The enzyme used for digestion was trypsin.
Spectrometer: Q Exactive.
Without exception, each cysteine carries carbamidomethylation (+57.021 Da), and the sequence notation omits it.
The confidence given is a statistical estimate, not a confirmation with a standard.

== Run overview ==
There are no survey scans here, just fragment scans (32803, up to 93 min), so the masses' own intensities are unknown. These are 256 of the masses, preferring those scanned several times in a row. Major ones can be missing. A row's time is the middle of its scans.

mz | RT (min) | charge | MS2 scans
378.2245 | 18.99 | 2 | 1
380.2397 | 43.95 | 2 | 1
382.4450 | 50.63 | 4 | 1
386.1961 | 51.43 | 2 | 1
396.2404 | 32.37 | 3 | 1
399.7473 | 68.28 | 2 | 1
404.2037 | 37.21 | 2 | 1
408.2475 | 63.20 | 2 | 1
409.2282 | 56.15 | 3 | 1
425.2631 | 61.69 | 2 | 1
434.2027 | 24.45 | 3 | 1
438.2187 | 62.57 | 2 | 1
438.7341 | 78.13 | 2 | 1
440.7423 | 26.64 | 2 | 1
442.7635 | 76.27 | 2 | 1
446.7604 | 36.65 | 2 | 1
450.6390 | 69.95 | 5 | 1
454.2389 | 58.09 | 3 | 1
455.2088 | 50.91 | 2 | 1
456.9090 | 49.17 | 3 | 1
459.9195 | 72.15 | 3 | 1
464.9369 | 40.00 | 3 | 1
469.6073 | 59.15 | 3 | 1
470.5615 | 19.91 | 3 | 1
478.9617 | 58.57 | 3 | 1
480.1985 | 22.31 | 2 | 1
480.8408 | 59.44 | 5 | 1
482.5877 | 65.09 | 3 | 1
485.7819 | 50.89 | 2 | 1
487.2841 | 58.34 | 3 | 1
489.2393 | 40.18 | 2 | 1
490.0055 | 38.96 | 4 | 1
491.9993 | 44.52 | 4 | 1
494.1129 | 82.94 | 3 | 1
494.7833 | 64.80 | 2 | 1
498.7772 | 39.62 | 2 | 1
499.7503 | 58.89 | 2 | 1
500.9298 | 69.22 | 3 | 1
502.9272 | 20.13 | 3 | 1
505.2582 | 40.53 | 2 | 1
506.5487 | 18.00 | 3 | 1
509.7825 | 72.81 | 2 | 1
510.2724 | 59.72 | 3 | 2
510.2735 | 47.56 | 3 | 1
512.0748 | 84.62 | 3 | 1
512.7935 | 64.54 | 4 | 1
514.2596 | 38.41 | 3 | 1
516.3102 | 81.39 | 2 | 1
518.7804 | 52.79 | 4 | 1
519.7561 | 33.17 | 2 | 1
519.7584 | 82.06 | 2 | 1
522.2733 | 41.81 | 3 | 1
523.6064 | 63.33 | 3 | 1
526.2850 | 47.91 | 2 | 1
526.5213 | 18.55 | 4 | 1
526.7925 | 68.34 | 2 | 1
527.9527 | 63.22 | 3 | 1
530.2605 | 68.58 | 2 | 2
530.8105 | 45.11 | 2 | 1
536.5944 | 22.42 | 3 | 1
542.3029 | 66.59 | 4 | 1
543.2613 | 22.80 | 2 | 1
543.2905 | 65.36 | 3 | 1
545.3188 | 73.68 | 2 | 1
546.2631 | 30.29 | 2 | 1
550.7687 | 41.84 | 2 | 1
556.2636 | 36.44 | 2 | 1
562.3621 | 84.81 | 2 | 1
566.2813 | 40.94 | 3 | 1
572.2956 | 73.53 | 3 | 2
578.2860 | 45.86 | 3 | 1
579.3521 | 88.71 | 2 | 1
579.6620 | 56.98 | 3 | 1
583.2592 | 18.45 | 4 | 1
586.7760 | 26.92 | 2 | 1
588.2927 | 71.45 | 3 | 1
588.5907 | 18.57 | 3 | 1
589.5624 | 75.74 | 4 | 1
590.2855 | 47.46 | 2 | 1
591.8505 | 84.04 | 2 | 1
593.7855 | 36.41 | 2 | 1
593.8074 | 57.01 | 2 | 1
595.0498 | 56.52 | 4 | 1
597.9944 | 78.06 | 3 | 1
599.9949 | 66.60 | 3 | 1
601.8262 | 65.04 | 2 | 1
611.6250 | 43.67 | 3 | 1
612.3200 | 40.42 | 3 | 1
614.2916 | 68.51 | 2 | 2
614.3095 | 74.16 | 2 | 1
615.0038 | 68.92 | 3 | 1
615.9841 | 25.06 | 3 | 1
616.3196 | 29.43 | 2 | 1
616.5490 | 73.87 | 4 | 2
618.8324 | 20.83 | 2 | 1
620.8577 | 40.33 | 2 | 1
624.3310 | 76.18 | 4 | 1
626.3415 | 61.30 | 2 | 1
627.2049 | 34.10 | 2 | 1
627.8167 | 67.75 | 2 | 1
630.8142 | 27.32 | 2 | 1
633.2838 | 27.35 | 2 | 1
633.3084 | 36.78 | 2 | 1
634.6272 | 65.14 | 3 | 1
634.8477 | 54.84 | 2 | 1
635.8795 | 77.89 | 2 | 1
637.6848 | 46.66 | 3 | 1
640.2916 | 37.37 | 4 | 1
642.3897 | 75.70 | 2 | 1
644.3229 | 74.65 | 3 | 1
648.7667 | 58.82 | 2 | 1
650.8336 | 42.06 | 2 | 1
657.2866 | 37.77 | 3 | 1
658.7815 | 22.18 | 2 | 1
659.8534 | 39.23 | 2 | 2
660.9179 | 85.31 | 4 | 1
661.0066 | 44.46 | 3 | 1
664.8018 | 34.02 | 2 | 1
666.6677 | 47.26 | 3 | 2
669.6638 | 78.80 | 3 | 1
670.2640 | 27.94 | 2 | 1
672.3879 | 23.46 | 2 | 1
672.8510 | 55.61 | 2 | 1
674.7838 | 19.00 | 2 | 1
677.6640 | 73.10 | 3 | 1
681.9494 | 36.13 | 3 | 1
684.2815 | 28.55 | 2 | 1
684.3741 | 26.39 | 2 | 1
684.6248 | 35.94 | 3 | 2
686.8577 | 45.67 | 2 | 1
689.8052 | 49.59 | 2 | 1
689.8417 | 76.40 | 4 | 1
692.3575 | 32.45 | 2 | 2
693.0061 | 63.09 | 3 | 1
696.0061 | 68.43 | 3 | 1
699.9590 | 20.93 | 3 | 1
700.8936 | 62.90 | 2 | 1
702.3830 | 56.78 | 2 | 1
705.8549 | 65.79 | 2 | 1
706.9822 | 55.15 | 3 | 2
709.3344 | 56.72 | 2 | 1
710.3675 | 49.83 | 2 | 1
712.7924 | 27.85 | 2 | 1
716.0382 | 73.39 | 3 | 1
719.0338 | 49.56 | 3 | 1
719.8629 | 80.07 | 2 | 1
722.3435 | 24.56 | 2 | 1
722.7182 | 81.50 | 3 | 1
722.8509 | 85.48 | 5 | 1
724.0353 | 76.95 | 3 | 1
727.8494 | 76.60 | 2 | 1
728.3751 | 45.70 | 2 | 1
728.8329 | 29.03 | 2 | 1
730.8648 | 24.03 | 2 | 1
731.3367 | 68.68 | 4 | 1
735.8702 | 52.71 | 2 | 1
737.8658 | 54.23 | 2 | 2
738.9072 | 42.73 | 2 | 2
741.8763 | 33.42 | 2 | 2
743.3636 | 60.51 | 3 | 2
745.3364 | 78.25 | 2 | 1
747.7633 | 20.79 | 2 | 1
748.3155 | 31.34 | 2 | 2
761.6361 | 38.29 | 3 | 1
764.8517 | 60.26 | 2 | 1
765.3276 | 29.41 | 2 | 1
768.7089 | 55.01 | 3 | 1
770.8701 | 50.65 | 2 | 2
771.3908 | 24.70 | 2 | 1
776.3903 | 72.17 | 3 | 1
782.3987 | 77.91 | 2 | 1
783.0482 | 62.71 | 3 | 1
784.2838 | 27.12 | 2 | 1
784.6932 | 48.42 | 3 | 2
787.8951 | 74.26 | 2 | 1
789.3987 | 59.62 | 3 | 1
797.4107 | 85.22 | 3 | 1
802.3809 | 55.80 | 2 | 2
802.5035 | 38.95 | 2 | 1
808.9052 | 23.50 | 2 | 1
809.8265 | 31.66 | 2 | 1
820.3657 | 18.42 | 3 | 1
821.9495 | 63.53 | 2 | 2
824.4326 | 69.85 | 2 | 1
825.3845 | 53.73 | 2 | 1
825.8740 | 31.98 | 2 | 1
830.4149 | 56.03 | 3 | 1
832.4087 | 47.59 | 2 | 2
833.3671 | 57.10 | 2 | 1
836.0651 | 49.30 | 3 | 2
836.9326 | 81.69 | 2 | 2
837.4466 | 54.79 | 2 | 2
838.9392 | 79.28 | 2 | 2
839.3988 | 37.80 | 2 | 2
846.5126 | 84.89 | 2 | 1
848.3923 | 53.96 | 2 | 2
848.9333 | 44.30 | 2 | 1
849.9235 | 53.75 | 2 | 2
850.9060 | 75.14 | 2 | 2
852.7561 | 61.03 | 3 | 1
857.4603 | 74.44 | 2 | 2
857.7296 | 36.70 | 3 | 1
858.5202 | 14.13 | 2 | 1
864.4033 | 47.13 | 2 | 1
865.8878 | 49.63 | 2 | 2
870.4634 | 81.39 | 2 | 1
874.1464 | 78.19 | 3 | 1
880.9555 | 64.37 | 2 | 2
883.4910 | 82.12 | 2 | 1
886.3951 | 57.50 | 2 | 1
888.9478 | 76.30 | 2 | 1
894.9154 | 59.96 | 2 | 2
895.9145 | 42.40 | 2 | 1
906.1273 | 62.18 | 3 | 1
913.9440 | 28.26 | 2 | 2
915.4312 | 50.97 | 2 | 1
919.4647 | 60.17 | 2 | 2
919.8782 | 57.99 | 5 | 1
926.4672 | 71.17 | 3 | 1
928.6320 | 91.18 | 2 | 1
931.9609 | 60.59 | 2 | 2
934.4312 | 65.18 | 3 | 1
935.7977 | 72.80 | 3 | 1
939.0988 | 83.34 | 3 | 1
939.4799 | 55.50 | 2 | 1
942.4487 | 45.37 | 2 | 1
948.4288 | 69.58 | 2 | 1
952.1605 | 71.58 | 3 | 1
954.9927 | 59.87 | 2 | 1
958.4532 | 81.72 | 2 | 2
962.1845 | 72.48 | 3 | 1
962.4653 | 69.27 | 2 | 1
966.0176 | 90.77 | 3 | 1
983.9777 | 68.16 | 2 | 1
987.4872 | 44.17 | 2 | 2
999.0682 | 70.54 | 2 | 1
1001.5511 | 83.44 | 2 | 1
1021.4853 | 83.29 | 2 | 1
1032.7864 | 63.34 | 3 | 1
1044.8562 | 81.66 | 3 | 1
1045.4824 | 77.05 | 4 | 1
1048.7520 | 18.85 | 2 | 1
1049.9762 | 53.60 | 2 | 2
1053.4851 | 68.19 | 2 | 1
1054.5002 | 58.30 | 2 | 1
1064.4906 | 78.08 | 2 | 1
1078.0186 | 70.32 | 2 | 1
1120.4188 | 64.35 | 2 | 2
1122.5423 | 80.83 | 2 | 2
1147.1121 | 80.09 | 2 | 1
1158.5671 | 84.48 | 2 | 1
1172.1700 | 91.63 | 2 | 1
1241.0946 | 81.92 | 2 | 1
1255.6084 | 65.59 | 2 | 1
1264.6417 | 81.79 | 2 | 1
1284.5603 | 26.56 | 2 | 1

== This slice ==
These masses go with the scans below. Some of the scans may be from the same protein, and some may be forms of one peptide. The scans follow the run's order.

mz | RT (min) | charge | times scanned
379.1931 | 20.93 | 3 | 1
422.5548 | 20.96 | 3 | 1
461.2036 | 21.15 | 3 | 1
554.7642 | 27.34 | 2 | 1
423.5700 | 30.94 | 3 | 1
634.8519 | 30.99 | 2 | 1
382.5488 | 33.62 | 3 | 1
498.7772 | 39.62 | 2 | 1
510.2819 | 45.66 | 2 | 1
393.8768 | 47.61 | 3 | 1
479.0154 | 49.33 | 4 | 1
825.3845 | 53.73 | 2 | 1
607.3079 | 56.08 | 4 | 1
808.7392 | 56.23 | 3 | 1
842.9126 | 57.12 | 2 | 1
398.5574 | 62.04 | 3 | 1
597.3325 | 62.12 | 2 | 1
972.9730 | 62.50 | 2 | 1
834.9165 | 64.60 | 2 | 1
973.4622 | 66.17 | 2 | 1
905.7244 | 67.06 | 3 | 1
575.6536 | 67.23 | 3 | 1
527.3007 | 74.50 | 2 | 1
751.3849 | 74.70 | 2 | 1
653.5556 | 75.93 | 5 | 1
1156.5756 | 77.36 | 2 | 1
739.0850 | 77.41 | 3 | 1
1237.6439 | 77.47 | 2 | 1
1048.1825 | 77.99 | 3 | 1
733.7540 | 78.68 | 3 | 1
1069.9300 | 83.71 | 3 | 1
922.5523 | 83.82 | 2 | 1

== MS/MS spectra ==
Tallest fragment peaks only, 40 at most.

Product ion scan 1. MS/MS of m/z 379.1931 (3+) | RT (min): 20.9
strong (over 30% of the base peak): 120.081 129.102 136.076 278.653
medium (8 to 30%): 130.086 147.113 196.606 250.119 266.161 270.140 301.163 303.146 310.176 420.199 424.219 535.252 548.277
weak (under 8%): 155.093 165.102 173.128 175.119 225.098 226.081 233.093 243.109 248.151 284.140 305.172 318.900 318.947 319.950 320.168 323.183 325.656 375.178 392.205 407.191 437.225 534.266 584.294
Matched peaks: 120.08 [F immonium]; 129.10 [y1-18]; 130.09 [y1-17]; 136.08 [Y immonium]; 147.11 [y1]; 243.11 [int QN]; 248.15 [b2-18]; 266.16 [b2]; 284.14 [b5-17^2+]; 305.17 [b3-18]; 310.18 [y2]; 323.18 [b3]; 420.20 [b4-17]; 424.22 [y3]; 437.23 [b4]; 534.27 [y4-18]; 535.25 [y4-17]; 584.29 [b5]
ID: HKGNFQNYK
Match confidence: 99%

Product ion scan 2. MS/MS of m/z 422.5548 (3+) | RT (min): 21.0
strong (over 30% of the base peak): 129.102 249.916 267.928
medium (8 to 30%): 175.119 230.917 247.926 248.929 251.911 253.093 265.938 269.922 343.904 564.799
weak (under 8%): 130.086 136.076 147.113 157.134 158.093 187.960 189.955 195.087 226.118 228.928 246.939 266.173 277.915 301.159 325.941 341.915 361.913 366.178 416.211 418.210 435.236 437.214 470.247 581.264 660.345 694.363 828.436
Matched peaks: 136.08 [Y immonium]; 158.09 [y1-17]; 175.12 [y1]; 195.09 [b2]; 416.21 [b8^2+]; 418.21 [y3-17]; 435.24 [y3]; 564.80 [y10^2+]; 660.35 [y5]; 828.44 [y7]
ID: HGSRPAPQPYR
Match confidence: 90%

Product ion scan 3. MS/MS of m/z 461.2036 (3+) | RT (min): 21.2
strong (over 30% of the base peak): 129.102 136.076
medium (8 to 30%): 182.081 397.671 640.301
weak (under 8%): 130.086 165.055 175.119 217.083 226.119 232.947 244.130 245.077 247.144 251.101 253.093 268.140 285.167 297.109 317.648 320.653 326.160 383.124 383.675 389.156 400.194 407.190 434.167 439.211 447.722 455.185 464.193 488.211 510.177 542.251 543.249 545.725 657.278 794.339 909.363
Matched peaks: 136.08 [Y immonium]; 182.08 [y1]; 297.11 [y2]; 400.19 [int DQR]; 407.19 [b3]; 434.17 [y3]; 488.21 [y7^2+]; 510.18 [int PCHD]; 542.25 [int QRPC]; 543.25 [b8^2+]; 545.73 [y8^2+]
ID: YKDQRPCHDY
Match confidence: 75%

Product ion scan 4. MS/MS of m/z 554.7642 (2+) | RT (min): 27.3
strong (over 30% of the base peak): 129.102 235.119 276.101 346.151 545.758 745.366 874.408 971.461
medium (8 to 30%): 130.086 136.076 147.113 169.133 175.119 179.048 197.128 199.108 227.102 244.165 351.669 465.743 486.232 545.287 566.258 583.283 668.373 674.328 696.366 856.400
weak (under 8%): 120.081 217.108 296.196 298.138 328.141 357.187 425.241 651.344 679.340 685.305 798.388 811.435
Matched peaks: 179.05 [y1]; 199.11 [int PE-28]; 217.11 [b2-18]; 227.10 [int PE]; 235.12 [b2]; 276.10 [y2]; 298.14 [int PEA]; 346.15 [b3-18]; 351.67 [b6-18^2+]; 357.19 [int AER]; 465.74 [b8^2+]; 486.23 [y8^2+]; 545.29 [y4]; 545.76 [parent-18^2+]; 583.28 [int PEAER]; 674.33 [y5]; 696.37 [int PEAERL]; 745.37 [y6]; 856.40 [y7-18]; 874.41 [y7]; 971.46 [y8]
ID: HPEAERLPC
Match confidence: 99%

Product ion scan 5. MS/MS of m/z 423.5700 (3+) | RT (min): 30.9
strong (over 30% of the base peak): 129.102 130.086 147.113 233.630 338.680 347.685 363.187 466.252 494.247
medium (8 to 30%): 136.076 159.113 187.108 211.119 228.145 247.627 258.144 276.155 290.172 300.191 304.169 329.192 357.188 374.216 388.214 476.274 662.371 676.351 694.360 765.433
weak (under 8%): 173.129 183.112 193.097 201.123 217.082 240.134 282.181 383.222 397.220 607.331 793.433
Matched peaks: 129.10 [y1-18]; 130.09 [y1-17]; 147.11 [y1]; 159.11 [int SV-28]; 173.13 [int LS-28]; 183.11 [int LS-18]; 187.11 [int SV]; 201.12 [int LS]; 211.12 [b2-17]; 217.08 [int SE]; 228.15 [b2]; 247.63 [b4^2+]; 258.14 [y2-18]; 276.16 [y2]; 282.18 [int LSV-18]; 300.19 [int LSV]; 304.17 [b5^2+]; 329.19 [a3]; 338.68 [b6-18^2+]; 347.69 [b6^2+]; 357.19 [b3]; 363.19 [y3]; 388.21 [b7-18^2+]; 397.22 [b7^2+]; 466.25 [a4]; 476.27 [y4]; 494.25 [b4]; 607.33 [b5]; 662.37 [y6]; 676.35 [b6-18]; 694.36 [b6]; 765.43 [a7]; 793.43 [b7]
ID: AREHLSVLSEK
Match confidence: 99%

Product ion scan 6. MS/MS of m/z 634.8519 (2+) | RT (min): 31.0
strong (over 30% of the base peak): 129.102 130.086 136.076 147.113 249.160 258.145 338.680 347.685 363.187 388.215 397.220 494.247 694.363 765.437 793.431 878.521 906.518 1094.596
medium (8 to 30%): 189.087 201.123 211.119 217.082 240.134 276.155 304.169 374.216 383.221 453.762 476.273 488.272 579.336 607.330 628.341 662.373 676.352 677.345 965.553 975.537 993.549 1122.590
Same neutral mass as scan 5, at another charge and at about the same time. Recurring here: that scan's b6^2+, b7, b7^2+, y1, y2, y3, y4 and y6.
Matched peaks: 129.10 [y1-18]; 130.09 [y1-17]; 147.11 [y1]; 189.09 [int SE-28]; 201.12 [int LS]; 211.12 [b2-17]; 217.08 [int SE]; 258.15 [y2-18]; 276.16 [y2]; 304.17 [b5^2+]; 338.68 [b6-18^2+]; 347.69 [b6^2+]; 363.19 [y3]; 388.22 [b7-18^2+]; 397.22 [b7^2+]; 453.76 [b8^2+]; 476.27 [y4]; 488.27 [b9-18^2+]; 494.25 [b4]; 579.34 [a5]; 607.33 [b5]; 662.37 [y6]; 676.35 [b6-18]; 694.36 [b6]; 765.44 [a7]; 793.43 [b7]; 878.52 [a8]; 906.52 [b8]; 965.55 [a9]; 975.54 [b9-18]; 993.55 [b9]; 1094.60 [a10]; 1122.59 [b10]
ID: AREHLSVLSEK
Match confidence: 99%

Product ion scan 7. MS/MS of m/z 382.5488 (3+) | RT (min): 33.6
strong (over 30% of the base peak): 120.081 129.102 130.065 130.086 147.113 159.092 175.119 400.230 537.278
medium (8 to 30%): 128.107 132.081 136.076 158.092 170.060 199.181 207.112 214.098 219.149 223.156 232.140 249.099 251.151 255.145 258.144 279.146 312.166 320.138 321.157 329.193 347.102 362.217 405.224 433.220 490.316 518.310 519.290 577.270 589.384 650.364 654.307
Matched peaks: 120.08 [F immonium]; 129.10 [y1-18]; 130.09 [y1-17]; 147.11 [y1]; 258.14 [y2-18]; 362.22 [b7^2+]; 654.31 [y6]
ID: KIHIGSSFEK
Match confidence: 90%

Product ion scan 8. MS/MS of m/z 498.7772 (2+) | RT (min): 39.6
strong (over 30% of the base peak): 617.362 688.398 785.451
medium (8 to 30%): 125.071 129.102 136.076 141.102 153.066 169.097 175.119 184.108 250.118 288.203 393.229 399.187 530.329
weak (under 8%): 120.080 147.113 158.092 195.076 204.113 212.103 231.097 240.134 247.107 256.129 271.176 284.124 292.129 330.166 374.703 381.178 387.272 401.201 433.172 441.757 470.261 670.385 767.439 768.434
Matched peaks: 141.10 [int PA-28]; 158.09 [y1-17]; 169.10 [int PA]; 175.12 [y1]; 184.11 [a2]; 195.08 [b2-17]; 212.10 [b2]; 231.10 [int SE[Methyl]]; 256.13 [int PAS]; 271.18 [y2-17]; 288.20 [y2]; 292.13 [b3-17]; 330.17 [int SE[Methyl]V]; 387.27 [y3]; 393.23 [y7^2+]; 399.19 [int PASE[Methyl]]; 401.20 [int ASE[Methyl]V]; 441.76 [y8^2+]; 530.33 [y4]; 617.36 [y5]; 670.39 [y6-18]; 688.40 [y6]; 767.44 [y7-18]; 785.45 [y7]
ID: NPPASE[Methyl]VLR
Match confidence: 90%

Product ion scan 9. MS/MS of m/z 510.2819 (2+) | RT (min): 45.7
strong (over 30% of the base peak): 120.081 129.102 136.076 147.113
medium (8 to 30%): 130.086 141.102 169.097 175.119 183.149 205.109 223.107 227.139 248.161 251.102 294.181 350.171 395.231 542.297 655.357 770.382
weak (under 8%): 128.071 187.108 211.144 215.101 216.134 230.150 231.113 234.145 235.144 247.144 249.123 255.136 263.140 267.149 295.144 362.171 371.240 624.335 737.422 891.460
Matched peaks: 120.08 [F immonium]; 129.10 [y1-18]; 130.09 [y1-17]; 136.08 [Y immonium]; 147.11 [y1]; 216.13 [b2]; 223.11 [int SY-28]; 230.15 [y2-18]; 231.11 [int FT-18]; 247.14 [int VF]; 248.16 [y2]; 249.12 [int FT]; 251.10 [int SY]; 263.14 [y4-17^2+]; 267.15 [int FF-28]; 295.14 [int FF]; 350.17 [int SYV]; 362.17 [b3-17]; 395.23 [y3]; 542.30 [y4]; 624.34 [y5-17]; 891.46 [y7]
ID: KSYVFFTK
Match confidence: 99%

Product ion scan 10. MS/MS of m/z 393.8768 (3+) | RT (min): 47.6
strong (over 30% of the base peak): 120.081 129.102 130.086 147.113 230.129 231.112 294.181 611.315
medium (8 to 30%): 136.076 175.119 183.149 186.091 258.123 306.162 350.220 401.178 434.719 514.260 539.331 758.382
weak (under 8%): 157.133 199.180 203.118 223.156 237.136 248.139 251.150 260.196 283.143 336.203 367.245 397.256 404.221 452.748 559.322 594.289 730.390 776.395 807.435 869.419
Matched peaks: 120.08 [F immonium]; 129.10 [y1-18]; 130.09 [y1-17]; 147.11 [y1]; 248.14 [a2]; 258.12 [b2-18]; 294.18 [y2]; 367.25 [int PIR]; 401.18 [int RED]; 404.22 [y6^2+]; 434.72 [b7-18^2+]; 452.75 [y7^2+]; 514.26 [int IRED]; 611.32 [int PIRED]; 758.38 [int PIREDF]; 807.44 [y6]; 869.42 [b7-17]
ID: QFPIREDFK
Match confidence: 99%

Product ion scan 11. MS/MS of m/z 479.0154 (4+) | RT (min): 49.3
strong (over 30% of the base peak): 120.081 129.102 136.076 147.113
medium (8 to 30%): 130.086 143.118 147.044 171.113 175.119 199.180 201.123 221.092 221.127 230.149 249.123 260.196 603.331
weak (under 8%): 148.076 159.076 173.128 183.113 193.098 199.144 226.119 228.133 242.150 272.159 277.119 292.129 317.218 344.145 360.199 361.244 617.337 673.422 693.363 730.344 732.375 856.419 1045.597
Matched peaks: 120.08 [F immonium]; 129.10 [y1-18]; 130.09 [y1-17]; 136.08 [Y immonium]; 143.12 [int AV-28]; 147.11 [y1]; 171.11 [int AV]; 173.13 [int VT-28]; 183.11 [int VT-18]; 193.10 [a2]; 201.12 [int VT]; 221.09 [b2]; 221.13 [int TF-28]; 228.13 [int GAV]; 230.15 [int TK]; 242.15 [int AAV]; 249.12 [int TF]; 260.20 [y2]; 272.16 [int AVT]; 292.13 [b3]; 361.24 [y3]; 673.42 [y7]; 1045.60 [y10]
ID: YGAVTFTKN[Deamidated]EKAAAVTIK
Match confidence: 85%

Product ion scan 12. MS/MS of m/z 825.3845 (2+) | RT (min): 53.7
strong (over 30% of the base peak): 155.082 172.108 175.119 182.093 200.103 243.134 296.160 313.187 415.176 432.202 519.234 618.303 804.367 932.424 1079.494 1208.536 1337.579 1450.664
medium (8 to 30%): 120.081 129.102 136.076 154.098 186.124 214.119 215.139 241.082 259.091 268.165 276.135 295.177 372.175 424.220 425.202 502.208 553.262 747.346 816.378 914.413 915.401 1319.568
Matched peaks: 120.08 [F immonium]; 172.11 [a2]; 175.12 [y1]; 182.09 [b2-18]; 200.10 [b2]; 215.14 [int LE-28]; 241.08 [int EE-18]; 243.13 [int LE]; 259.09 [int EE]; 276.14 [int FQ]; 295.18 [b3-18]; 296.16 [b3-17]; 313.19 [b3]; 372.18 [int LEE]; 415.18 [y3-17]; 424.22 [b4-18]; 425.20 [b4-17]; 432.20 [y3]; 502.21 [y4-17]; 519.23 [y4]; 553.26 [b5-18]; 618.30 [y5]; 747.35 [y6]; 804.37 [y7]; 816.38 [parent-18^2+]; 914.41 [y8-18]; 915.40 [y8-17]; 932.42 [y8]; 1079.49 [y9]; 1208.54 [y10]; 1319.57 [y11-18]; 1337.58 [y11]; 1450.66 [y12]
ID: QALEEFQGEVSPCR
Match confidence: 99%

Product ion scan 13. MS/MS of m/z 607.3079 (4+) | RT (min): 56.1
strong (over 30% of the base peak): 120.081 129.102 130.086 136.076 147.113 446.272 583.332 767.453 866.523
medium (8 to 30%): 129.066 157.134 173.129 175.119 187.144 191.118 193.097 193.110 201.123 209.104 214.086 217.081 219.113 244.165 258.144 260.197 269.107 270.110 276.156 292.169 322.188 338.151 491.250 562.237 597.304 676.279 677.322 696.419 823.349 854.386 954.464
Matched peaks: 120.08 [F immonium]; 175.12 [y1]; 292.17 [y5^2+]; 322.19 [int ALH]; 338.15 [b7-18^2+]; 446.27 [y4]; 562.24 [b5-17]; 583.33 [y5]; 676.28 [b7-17]; 696.42 [y6]; 767.45 [y7]; 823.35 [b8-17]; 866.52 [y8]
ID: QQNAHGGFSSTQDTVVALHALSR picked at isotope +2
Match confidence: 90%

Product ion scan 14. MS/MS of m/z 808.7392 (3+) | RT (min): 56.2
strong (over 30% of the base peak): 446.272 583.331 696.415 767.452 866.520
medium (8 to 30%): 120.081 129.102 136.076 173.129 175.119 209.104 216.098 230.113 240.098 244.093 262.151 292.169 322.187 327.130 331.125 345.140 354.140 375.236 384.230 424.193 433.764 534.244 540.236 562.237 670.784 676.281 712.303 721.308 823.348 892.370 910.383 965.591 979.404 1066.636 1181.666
Matched peaks: 120.08 [F immonium]; 175.12 [y1]; 209.10 [int AH]; 216.10 [int QD-28]; 230.11 [int TQ]; 240.10 [b2-17]; 244.09 [int QD]; 262.15 [y2]; 292.17 [y5^2+]; 322.19 [int ALH]; 327.13 [int TQD-18]; 345.14 [int TQD]; 354.14 [b3-17]; 375.24 [y3]; 384.23 [y7^2+]; 424.19 [b4-18]; 433.76 [y8^2+]; 446.27 [y4]; 562.24 [b5-17]; 583.33 [y5]; 670.78 [b13-18^2+]; 676.28 [b7-17]; 696.42 [y6]; 721.31 [b14-18^2+]; 767.45 [y7]; 823.35 [b8-17]; 866.52 [y8]; 910.38 [b9-17]; 965.59 [y9]; 1066.64 [y10]; 1181.67 [y11]
ID: QQNAHGGFSSTQDTVVALHALSR
Match confidence: 99%

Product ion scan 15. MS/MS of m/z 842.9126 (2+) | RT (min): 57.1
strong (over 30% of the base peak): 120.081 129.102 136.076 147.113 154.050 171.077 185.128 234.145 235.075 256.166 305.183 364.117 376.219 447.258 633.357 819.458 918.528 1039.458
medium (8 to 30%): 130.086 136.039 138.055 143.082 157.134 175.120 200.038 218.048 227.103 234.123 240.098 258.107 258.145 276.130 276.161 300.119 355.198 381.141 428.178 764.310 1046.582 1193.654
Matched peaks: 120.08 [F immonium]; 129.10 [y1-18]; 130.09 [y1-17]; 143.08 [int AA]; 147.11 [y1]; 171.08 [b2-64]; 234.15 [y2]; 235.08 [b2]; 240.10 [int EQ-18]; 258.11 [int EQ]; 258.15 [int SVA]; 300.12 [b3-64]; 305.18 [y3]; 364.12 [b3]; 376.22 [y4]; 428.18 [b4-64]; 447.26 [y5]; 633.36 [y7]; 819.46 [y9]; 918.53 [y10]; 1046.58 [y11]; 1193.65 [y12]
ID: SM[Oxidation]EQFQVSVSVAAASK
Match confidence: 99%

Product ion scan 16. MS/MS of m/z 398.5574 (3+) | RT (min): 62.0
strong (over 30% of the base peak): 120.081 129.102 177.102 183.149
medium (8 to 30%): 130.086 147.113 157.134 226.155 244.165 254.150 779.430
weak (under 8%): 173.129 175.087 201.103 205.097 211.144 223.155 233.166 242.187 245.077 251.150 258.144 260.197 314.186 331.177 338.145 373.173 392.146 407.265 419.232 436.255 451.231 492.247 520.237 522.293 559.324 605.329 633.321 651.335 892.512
Matched peaks: 120.08 [F immonium]; 129.10 [y1-18]; 130.09 [y1-17]; 147.11 [y1]; 177.10 [a2]; 183.15 [int PI-28]; 205.10 [b2]; 211.14 [int PI]; 242.19 [y2-18]; 245.08 [int ED]; 258.14 [int KE]; 260.20 [y2]; 373.17 [int KED]; 392.15 [int EDF]; 407.27 [y3]; 520.24 [int KEDF]; 522.29 [y4]; 633.32 [y5-18]; 651.34 [y5]; 779.43 [y6]; 892.51 [y7]
ID: GFPIKEDFLK
Match confidence: 99%

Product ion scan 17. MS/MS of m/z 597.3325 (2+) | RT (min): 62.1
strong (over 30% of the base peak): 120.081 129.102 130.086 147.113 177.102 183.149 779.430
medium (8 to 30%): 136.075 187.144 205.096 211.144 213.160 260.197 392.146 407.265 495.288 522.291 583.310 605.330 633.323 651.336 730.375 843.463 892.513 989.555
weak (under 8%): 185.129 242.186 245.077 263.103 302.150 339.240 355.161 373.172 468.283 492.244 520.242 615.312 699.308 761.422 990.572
The same neutral mass as scan 16, in a different charge state and at about the same time. The peaks in common include that scan's b2, y1, y2, y3, y4, y5, y6 and y7.
Matched peaks: 120.08 [F immonium]; 129.10 [y1-18]; 130.09 [y1-17]; 147.11 [y1]; 177.10 [a2]; 183.15 [int PI-28]; 205.10 [b2]; 211.14 [int PI]; 242.19 [y2-18]; 245.08 [int ED]; 260.20 [y2]; 263.10 [int DF]; 302.15 [b3]; 339.24 [int PIK]; 355.16 [int KED-18]; 373.17 [int KED]; 392.15 [int EDF]; 407.27 [y3]; 468.28 [int PIKE]; 495.29 [y8^2+]; 520.24 [int KEDF]; 522.29 [y4]; 583.31 [int PIKED]; 633.32 [y5-18]; 651.34 [y5]; 730.38 [int PIKEDF]; 761.42 [y6-18]; 779.43 [y6]; 892.51 [y7]
ID: GFPIKEDFLK
Match confidence: 99%

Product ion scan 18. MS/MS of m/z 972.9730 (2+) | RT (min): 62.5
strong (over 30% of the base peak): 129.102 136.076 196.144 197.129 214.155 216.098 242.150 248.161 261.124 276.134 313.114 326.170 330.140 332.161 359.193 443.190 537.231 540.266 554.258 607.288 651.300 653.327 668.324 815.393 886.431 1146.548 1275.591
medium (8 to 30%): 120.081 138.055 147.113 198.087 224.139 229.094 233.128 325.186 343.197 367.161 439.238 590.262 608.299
Matched peaks: 120.08 [F immonium]; 129.10 [y1-18]; 136.08 [Y immonium]; 147.11 [y1]; 198.09 [int TN-18]; 214.16 [a2]; 216.10 [int TN]; 224.14 [b2-18]; 229.09 [int NN]; 233.13 [int PY-28]; 242.15 [b2]; 248.16 [y2]; 261.12 [int PY]; 276.13 [int FQ]; 325.19 [b3-18]; 326.17 [b3-17]; 330.14 [int TNN]; 332.16 [int PYA]; 343.20 [b3]; 359.19 [y3-18]; 540.27 [y4]; 554.26 [b5-17]; 607.29 [int PYAFQ]; 651.30 [y5-17]; 653.33 [b6-17]; 668.32 [y5]; 815.39 [y6]; 886.43 [y7]; 1146.55 [y9]; 1275.59 [y10]
ID: QLTNNVEPYAFQYETK
Match confidence: 99%

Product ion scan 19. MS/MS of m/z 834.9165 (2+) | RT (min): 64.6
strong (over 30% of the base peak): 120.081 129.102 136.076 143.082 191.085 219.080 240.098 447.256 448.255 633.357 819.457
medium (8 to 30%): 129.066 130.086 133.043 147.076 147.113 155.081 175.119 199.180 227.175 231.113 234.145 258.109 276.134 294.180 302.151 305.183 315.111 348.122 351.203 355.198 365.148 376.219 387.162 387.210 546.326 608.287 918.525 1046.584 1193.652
Compared with scan 15, this peptide measures about 15.99 Da lighter. The peaks in common include that scan's y3, y4, y5, y7, y9, y10, y11 and y12. Moved by the same mass: that scan's b2 to 219.08, b3 to 348.12.
Matched peaks: 120.08 [F immonium]; 129.10 [y1-18]; 130.09 [y1-17]; 143.08 [int AA]; 147.11 [y1]; 191.09 [a2]; 219.08 [b2]; 234.15 [y2]; 240.10 [int EQ-18]; 258.11 [int EQ]; 276.13 [int QF]; 305.18 [y3]; 348.12 [b3]; 376.22 [y4]; 447.26 [y5]; 546.33 [y6]; 633.36 [y7]; 819.46 [y9]; 918.53 [y10]; 1046.58 [y11]; 1193.65 [y12]
ID: SMEQFQVSVSVAAASK
Match confidence: 99%

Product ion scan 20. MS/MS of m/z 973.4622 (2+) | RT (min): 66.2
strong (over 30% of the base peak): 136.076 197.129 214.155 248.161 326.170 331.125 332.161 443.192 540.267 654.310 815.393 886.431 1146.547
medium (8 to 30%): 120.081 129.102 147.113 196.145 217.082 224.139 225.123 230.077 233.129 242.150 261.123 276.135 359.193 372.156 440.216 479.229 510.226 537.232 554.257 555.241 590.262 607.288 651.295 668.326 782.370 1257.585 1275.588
Compared with scan 18, the neutral mass is about 0.98 Da heavier. Recurring here: scan 18's y1, y2, y4, y5, y6, y7, y9 and y10.
Matched peaks: 120.08 [F immonium]; 129.10 [y1-18]; 136.08 [Y immonium]; 147.11 [y1]; 214.16 [a2]; 224.14 [b2-18]; 225.12 [b2-17]; 230.08 [int NN[Deamidated]]; 233.13 [int PY-28]; 242.15 [b2]; 248.16 [y2]; 261.12 [int PY]; 276.14 [int FQ]; 326.17 [b3-17]; 331.13 [int TNN[Deamidated]]; 332.16 [int PYA]; 359.19 [y3-18]; 440.22 [b4-17]; 479.23 [int PYAF]; 540.27 [y4]; 554.26 [b5-18]; 555.24 [b5-17]; 607.29 [int PYAFQ]; 651.30 [y5-17]; 654.31 [b6-17]; 668.33 [y5]; 782.37 [b7-18]; 815.39 [y6]; 886.43 [y7]; 1146.55 [y9]; 1257.59 [y10-18]; 1275.59 [y10]
ID: QLTNN[Deamidated]VEPYAFQYETK
Match confidence: 55%
Other contenders: QLTN[Deamidated]NVEPYAFQYETK (45%)

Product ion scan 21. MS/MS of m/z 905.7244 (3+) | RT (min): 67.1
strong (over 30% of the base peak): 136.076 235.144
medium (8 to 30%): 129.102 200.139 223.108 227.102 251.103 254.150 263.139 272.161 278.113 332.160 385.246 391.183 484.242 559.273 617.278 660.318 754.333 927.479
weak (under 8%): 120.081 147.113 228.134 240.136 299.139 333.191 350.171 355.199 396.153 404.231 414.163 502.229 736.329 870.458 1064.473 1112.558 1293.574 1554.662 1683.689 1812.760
Matched peaks: 120.08 [F immonium]; 136.08 [Y immonium]; 200.14 [int NL-28]; 223.11 [int YS-28]; 227.10 [int PE]; 228.13 [int NL]; 235.14 [a2]; 251.10 [int YS]; 263.14 [b2]; 278.11 [int YN]; 332.16 [b3-18]; 350.17 [b3]; 355.20 [int PEK]; 391.18 [y3]; 396.15 [int YSY-18]; 414.16 [int YSY]; 484.24 [int PEKE]; 617.28 [y5]; 736.33 [y6-18]; 754.33 [y6]; 1064.47 [y8]; 1293.57 [y10]; 1554.66 [y12]; 1683.69 [y13]; 1812.76 [y14]
ID: VYSYYNLEETCTQFYHPEKED
Match confidence: 99%

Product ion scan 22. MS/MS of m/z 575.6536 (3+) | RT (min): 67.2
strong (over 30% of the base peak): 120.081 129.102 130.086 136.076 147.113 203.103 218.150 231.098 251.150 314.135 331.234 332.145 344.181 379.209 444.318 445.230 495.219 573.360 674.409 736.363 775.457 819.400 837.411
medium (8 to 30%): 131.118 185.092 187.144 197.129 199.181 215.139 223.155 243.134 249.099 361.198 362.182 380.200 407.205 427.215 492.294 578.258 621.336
Matched peaks: 129.10 [y1-18]; 130.09 [y1-17]; 147.11 [y1]; 185.09 [int TT-18]; 187.14 [int TL-28]; 197.13 [int TL-18]; 203.10 [int TT]; 215.14 [int TL]; 218.15 [y2]; 223.16 [int HL-28]; 231.10 [int TE]; 243.13 [int LE]; 251.15 [int HL]; 314.14 [int TTE-18]; 331.23 [y3]; 332.15 [int TTE]; 344.18 [int TEL]; 361.20 [b3-18]; 362.18 [b3-17]; 379.21 [b3]; 444.32 [y4]; 445.23 [int LTTE]; 492.29 [b4]; 495.22 [int HLED]; 573.36 [y5]; 621.34 [b5]; 674.41 [y6]; 736.36 [b6]; 775.46 [y7]; 819.40 [b7-18]; 837.41 [b7]
ID: LQHLEDTLTTELIAK
Match confidence: 99%

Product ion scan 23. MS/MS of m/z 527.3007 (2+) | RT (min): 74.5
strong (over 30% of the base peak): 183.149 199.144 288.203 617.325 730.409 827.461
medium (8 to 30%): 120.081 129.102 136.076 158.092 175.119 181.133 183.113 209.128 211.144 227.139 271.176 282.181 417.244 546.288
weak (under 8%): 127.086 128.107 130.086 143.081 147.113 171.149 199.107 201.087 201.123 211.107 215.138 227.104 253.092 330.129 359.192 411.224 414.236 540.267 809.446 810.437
Matched peaks: 158.09 [y1-17]; 175.12 [y1]; 183.15 [int PL-28]; 199.14 [a2]; 201.09 [int AE]; 209.13 [b2-18]; 211.14 [int PL]; 227.14 [b2]; 271.18 [y2-17]; 282.18 [int PLA]; 288.20 [y2]; 330.13 [int AEE]; 411.22 [int PLAE]; 414.24 [y7^2+]; 417.24 [y3]; 540.27 [int PLAEE]; 546.29 [y4]; 617.33 [y5]; 730.41 [y6]; 809.45 [y7-18]; 810.44 [y7-17]; 827.46 [y7]
ID: [Delta:H(2)C(2)]-LSPLAEELR
Match confidence: 85%

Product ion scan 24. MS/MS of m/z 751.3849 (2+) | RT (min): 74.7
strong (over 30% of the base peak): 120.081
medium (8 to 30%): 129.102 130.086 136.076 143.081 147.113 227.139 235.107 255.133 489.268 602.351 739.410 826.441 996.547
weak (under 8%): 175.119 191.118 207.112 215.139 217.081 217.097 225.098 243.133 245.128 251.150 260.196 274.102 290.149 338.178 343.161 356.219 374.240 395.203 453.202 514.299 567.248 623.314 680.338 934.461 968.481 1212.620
Matched peaks: 120.08 [F immonium]; 129.10 [y1-18]; 130.09 [y1-17]; 143.08 [b2]; 147.11 [y1]; 207.11 [int FS-28]; 217.08 [int SE]; 217.10 [int FS-18]; 225.10 [int SH]; 235.11 [int FS]; 251.15 [int HL]; 260.20 [y2]; 274.10 [int SEG]; 290.15 [b3]; 343.16 [int LDN]; 374.24 [y3]; 395.20 [int GLSH]; 489.27 [y4]; 602.35 [y5]; 739.41 [y6]; 826.44 [y7]; 996.55 [y9]; 1212.62 [y11]
ID: AAFSEGLSHLDNLK
Match confidence: 99%

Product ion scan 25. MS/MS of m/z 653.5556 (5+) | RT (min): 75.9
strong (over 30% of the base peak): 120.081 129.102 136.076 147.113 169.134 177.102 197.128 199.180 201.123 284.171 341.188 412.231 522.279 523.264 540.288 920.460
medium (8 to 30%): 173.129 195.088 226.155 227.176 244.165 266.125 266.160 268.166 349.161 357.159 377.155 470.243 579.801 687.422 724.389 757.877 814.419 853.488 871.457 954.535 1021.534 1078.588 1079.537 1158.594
Matched peaks: 120.08 [F immonium]; 129.10 [y1-18]; 136.08 [Y immonium]; 147.11 [y1]; 169.13 [int PV-28]; 173.13 [int VT-28]; 195.09 [int GH]; 197.13 [int PV]; 199.18 [int LL-28]; 201.12 [int VT]; 226.16 [b2]; 227.18 [int LL]; 266.13 [int AGH]; 266.16 [y2-18]; 268.17 [int PVA]; 284.17 [y2]; 357.16 [int PVC]; 412.23 [y4]; 470.24 [int PVCL]; 523.26 [y5-17]; 540.29 [y5]; 579.80 [b10^2+]; 757.88 [b13^2+]; 814.42 [b14^2+]; 853.49 [y8]; 920.46 [b16^2+]; 954.54 [y9]; 1021.53 [b9]; 1158.59 [b10]
ID: KPVAFSDYIHPVCLPDKQIVTSLLQAGHK picked at isotope +2
Match confidence: 90%

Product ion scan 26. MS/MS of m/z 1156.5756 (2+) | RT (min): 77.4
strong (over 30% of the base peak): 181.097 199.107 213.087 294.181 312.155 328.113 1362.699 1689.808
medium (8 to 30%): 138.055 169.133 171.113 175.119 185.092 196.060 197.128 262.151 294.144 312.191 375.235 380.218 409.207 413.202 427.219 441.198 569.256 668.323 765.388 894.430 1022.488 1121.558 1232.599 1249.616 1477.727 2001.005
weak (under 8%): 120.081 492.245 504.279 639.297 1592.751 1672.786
Matched peaks: 120.08 [F immonium]; 169.13 [int PV-28]; 171.11 [int PT-28]; 175.12 [y1]; 181.10 [int PT-18]; 185.09 [a2]; 197.13 [int PV]; 199.11 [int PT]; 213.09 [b2]; 262.15 [y2]; 294.14 [b3-18]; 294.18 [int PVP]; 312.16 [b3]; 312.19 [int PTL]; 328.11 [int PDD]; 375.24 [y3]; 409.21 [b4]; 427.22 [int TLPD]; 441.20 [int LPDD]; 492.25 [b5-18]; 504.28 [y4]; 569.26 [int PDDIQ]; 639.30 [int PTLPDD]; 668.32 [int PDDIQV]; 765.39 [y6]; 894.43 [y7]; 1022.49 [y8]; 1121.56 [y9]; 1232.60 [y10-17]; 1249.62 [y10]; 1362.70 [y11]; 1477.73 [y12]; 1592.75 [y13]; 1672.79 [y14-17]; 1689.81 [y14]; 2001.01 [y17]
ID: DPVPTLPDDIQVQENFELSR
Match confidence: 99%

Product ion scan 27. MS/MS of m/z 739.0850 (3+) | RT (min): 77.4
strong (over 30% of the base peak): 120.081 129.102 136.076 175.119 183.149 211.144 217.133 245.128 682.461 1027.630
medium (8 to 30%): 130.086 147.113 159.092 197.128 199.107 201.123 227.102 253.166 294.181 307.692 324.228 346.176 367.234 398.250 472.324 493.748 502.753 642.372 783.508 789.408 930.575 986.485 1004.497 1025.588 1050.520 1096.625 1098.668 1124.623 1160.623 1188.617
Matched peaks: 120.08 [F immonium]; 175.12 [y1]; 183.15 [int PI-28]; 199.11 [int TP]; 201.12 [int SL]; 211.14 [int PI]; 217.13 [int PF-28]; 245.13 [int PF]; 253.17 [b2-17]; 324.23 [int PII]; 346.18 [int PFT]; 398.25 [b3]; 472.32 [y4]; 493.75 [b8-18^2+]; 502.75 [b8^2+]; 642.37 [b5]; 682.46 [y6]; 783.51 [y7]; 789.41 [b6]; 930.58 [y8]; 986.49 [b8-18]; 1004.50 [b8]; 1027.63 [y9]; 1098.67 [y10]; 1124.62 [b10-64]; 1160.62 [a10]; 1188.62 [b10]
ID: LRQPFM[Oxidation]QSLAPFTPIILAR
Match confidence: 99%

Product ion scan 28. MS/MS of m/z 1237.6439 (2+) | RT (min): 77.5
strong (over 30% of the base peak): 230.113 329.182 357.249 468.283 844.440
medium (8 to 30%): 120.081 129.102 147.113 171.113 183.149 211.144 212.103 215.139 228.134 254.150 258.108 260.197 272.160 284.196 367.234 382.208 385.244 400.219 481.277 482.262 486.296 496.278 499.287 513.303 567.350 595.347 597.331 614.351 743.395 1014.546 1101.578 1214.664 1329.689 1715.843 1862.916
Matched peaks: 120.08 [F immonium]; 129.10 [y1-18]; 147.11 [y1]; 171.11 [b2]; 183.15 [int PL-28]; 211.14 [int PL]; 212.10 [int TQ-18]; 215.14 [int IT]; 228.13 [int QV]; 230.11 [int TQ]; 254.15 [int GIT-18]; 258.11 [int EQ]; 260.20 [y2]; 272.16 [int GIT]; 284.20 [b3]; 329.18 [int TQV]; 357.25 [y3]; 367.23 [b4-18]; 385.24 [b4]; 400.22 [int GITQ]; 468.28 [y4-18]; 486.30 [y4]; 496.28 [b5-17]; 513.30 [b5]; 595.35 [b6-17]; 614.35 [y5]; 743.40 [y6]; 844.44 [y7]; 1014.55 [y9]; 1101.58 [y10]; 1214.66 [y11]; 1329.69 [y12]; 1715.84 [y16]; 1862.92 [y17]
ID: LGITQVFSNNADLSGITEQEPLK
Match confidence: 99%

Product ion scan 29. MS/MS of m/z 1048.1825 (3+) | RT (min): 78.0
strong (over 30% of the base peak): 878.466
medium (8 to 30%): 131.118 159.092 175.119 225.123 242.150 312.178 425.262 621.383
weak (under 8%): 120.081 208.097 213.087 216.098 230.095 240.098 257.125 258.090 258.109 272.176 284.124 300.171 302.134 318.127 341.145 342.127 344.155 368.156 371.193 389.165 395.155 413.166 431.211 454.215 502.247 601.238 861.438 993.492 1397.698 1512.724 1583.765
Matched peaks: 120.08 [F immonium]; 159.09 [W immonium]; 175.12 [y1]; 213.09 [int DP]; 216.10 [int SQ]; 225.12 [b2-17]; 230.10 [int PC-28]; 240.10 [int QE-18]; 242.15 [b2]; 257.13 [int QQ]; 258.09 [int PC]; 258.11 [int QE]; 272.18 [int WL-28]; 284.12 [int ETA-18]; 300.17 [int WL]; 302.13 [int ETA]; 312.18 [y2]; 318.13 [int MW]; 344.16 [int SQQ]; 371.19 [b3]; 389.17 [int AMW]; 425.26 [y3]; 431.21 [int MWL]; 454.22 [int PCPV]; 502.25 [int AMWL]; 621.38 [y5]; 861.44 [y7-17]; 878.47 [y7]; 993.49 [y8]; 1397.70 [y12]; 1512.72 [y13]; 1583.77 [y14]
ID: LQETAMWLLSQQQADGSFLDPCPVIHR picked at isotope +2
Match confidence: 90%

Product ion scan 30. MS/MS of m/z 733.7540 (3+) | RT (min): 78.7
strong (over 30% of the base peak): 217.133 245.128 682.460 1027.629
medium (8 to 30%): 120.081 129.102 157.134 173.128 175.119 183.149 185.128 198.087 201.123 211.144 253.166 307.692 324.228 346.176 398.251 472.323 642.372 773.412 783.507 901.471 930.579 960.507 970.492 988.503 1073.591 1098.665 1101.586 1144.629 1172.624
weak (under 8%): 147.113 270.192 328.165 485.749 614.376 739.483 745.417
Against scan 27, this peptide measures about 15.99 Da lighter. The peaks in common include that scan's b5, y1, y4, y6, y7, y8, y9 and y10. Moved by the same mass: scan 27's b6 to 773.41, b8 to 988.50, b10 to 1172.62.
Matched peaks: 120.08 [F immonium]; 157.13 [int LA-28]; 173.13 [int SL-28]; 175.12 [y1]; 183.15 [int PI-28]; 185.13 [int LA]; 201.12 [int SL]; 211.14 [int PI]; 217.13 [int PF-28]; 245.13 [int PF]; 253.17 [b2-17]; 270.19 [b2]; 324.23 [int PII]; 328.17 [int PFT-18]; 346.18 [int PFT]; 398.25 [b3]; 472.32 [y4]; 485.75 [b8-18^2+]; 614.38 [a5]; 642.37 [b5]; 682.46 [y6]; 745.42 [a6]; 773.41 [b6]; 783.51 [y7]; 901.47 [b7]; 930.58 [y8]; 960.51 [a8]; 970.49 [b8-18]; 988.50 [b8]; 1027.63 [y9]; 1073.59 [a9]; 1098.67 [y10]; 1101.59 [b9]; 1144.63 [a10]; 1172.62 [b10]
ID: LRQPFMQSLAPFTPIILAR
Match confidence: 99%

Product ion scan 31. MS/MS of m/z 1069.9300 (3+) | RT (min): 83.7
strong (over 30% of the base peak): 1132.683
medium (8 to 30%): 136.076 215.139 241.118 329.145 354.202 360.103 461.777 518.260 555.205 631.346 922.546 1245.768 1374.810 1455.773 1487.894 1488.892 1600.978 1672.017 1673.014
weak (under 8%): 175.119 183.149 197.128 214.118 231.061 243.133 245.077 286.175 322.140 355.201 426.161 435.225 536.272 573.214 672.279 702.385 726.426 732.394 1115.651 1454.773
Matched peaks: 136.08 [Y immonium]; 175.12 [y1]; 197.13 [int PV]; 214.12 [b3]; 215.14 [int TL]; 231.06 [int DD]; 243.13 [int LE]; 245.08 [int DE]; 286.18 [int TIA]; 322.14 [int SAY]; 329.15 [b4]; 355.20 [y6-17^2+]; 360.10 [int DDE]; 426.16 [b5-18]; 435.23 [int LSAY]; 461.78 [y8^2+]; 555.21 [b6-18]; 573.21 [b6]; 672.28 [b7]; 726.43 [y6]; 922.55 [y8]; 1115.65 [y10-17]; 1132.68 [y10]; 1245.77 [y11]; 1374.81 [y12]; 1487.89 [y13]; 1488.89 [y13 isotope]; 1600.98 [y14]; 1672.02 [y15]; 1673.01 [y15 isotope]
ID: GGVDDEVTLSAYITIALLEIPLPVTHTIVR picked at isotope +2
Match confidence: 90%

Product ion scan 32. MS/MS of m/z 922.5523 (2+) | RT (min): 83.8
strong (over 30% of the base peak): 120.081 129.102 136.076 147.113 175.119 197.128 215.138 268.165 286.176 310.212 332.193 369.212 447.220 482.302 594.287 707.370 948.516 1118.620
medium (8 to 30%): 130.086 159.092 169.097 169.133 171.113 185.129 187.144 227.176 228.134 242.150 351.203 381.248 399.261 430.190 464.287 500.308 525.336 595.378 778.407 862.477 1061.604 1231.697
Matched peaks: 120.08 [F immonium]; 129.10 [y1-18]; 130.09 [y1-17]; 147.11 [y1]; 171.11 [int LG]; 185.13 [int AL]; 187.14 [a2]; 197.13 [b2-18]; 215.14 [b2]; 227.18 [int LL]; 228.13 [int GLG]; 242.15 [int GLA]; 268.17 [b3-18]; 286.18 [b3]; 332.19 [y3]; 381.25 [b4-18]; 399.26 [b4]; 430.19 [y4-17]; 447.22 [y4]; 482.30 [b5-18]; 500.31 [b5]; 594.29 [y5]; 595.38 [b6-18]; 707.37 [y6]; 778.41 [y7]; 948.52 [y9]; 1061.60 [y10]; 1118.62 [y11]; 1231.70 [y12]
ID: LTALTLLGLGLALFDGQK
Match confidence: 99%

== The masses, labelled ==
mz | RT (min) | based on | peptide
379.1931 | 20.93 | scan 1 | HKGNFQNYK
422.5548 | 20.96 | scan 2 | HGSRPAPQPYR
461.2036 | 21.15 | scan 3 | YKDQRPCHDY (uncertain)
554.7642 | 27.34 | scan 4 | HPEAERLPC
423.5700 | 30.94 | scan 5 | AREHLSVLSEK
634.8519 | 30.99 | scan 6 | AREHLSVLSEK
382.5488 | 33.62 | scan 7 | KIHIGSSFEK
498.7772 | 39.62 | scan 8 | NPPASE[Methyl]VLR
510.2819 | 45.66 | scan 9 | KSYVFFTK
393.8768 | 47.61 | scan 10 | QFPIREDFK
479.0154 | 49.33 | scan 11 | YGAVTFTKN[Deamidated]EKAAAVTIK
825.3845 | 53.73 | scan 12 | QALEEFQGEVSPCR
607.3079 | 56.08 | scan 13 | QQNAHGGFSSTQDTVVALHALSR picked at isotope +2
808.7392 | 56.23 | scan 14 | QQNAHGGFSSTQDTVVALHALSR
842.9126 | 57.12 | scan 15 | SM[Oxidation]EQFQVSVSVAAASK
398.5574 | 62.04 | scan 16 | GFPIKEDFLK
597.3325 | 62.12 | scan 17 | GFPIKEDFLK
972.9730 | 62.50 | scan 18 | QLTNNVEPYAFQYETK
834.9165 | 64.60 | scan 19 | SMEQFQVSVSVAAASK
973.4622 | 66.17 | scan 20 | QLTNN[Deamidated]VEPYAFQYETK (site uncertain)
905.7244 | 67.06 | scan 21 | VYSYYNLEETCTQFYHPEKED
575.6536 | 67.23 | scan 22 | LQHLEDTLTTELIAK
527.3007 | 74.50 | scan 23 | [Delta:H(2)C(2)]-LSPLAEELR
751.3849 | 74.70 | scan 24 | AAFSEGLSHLDNLK
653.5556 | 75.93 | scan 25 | KPVAFSDYIHPVCLPDKQIVTSLLQAGHK picked at isotope +2
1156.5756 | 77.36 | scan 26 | DPVPTLPDDIQVQENFELSR
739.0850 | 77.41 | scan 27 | LRQPFM[Oxidation]QSLAPFTPIILAR
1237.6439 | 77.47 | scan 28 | LGITQVFSNNADLSGITEQEPLK
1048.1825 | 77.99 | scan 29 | LQETAMWLLSQQQADGSFLDPCPVIHR picked at isotope +2
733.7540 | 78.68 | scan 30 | LRQPFMQSLAPFTPIILAR
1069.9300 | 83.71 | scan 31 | GGVDDEVTLSAYITIALLEIPLPVTHTIVR picked at isotope +2
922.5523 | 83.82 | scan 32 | LTALTLLGLGLALFDGQK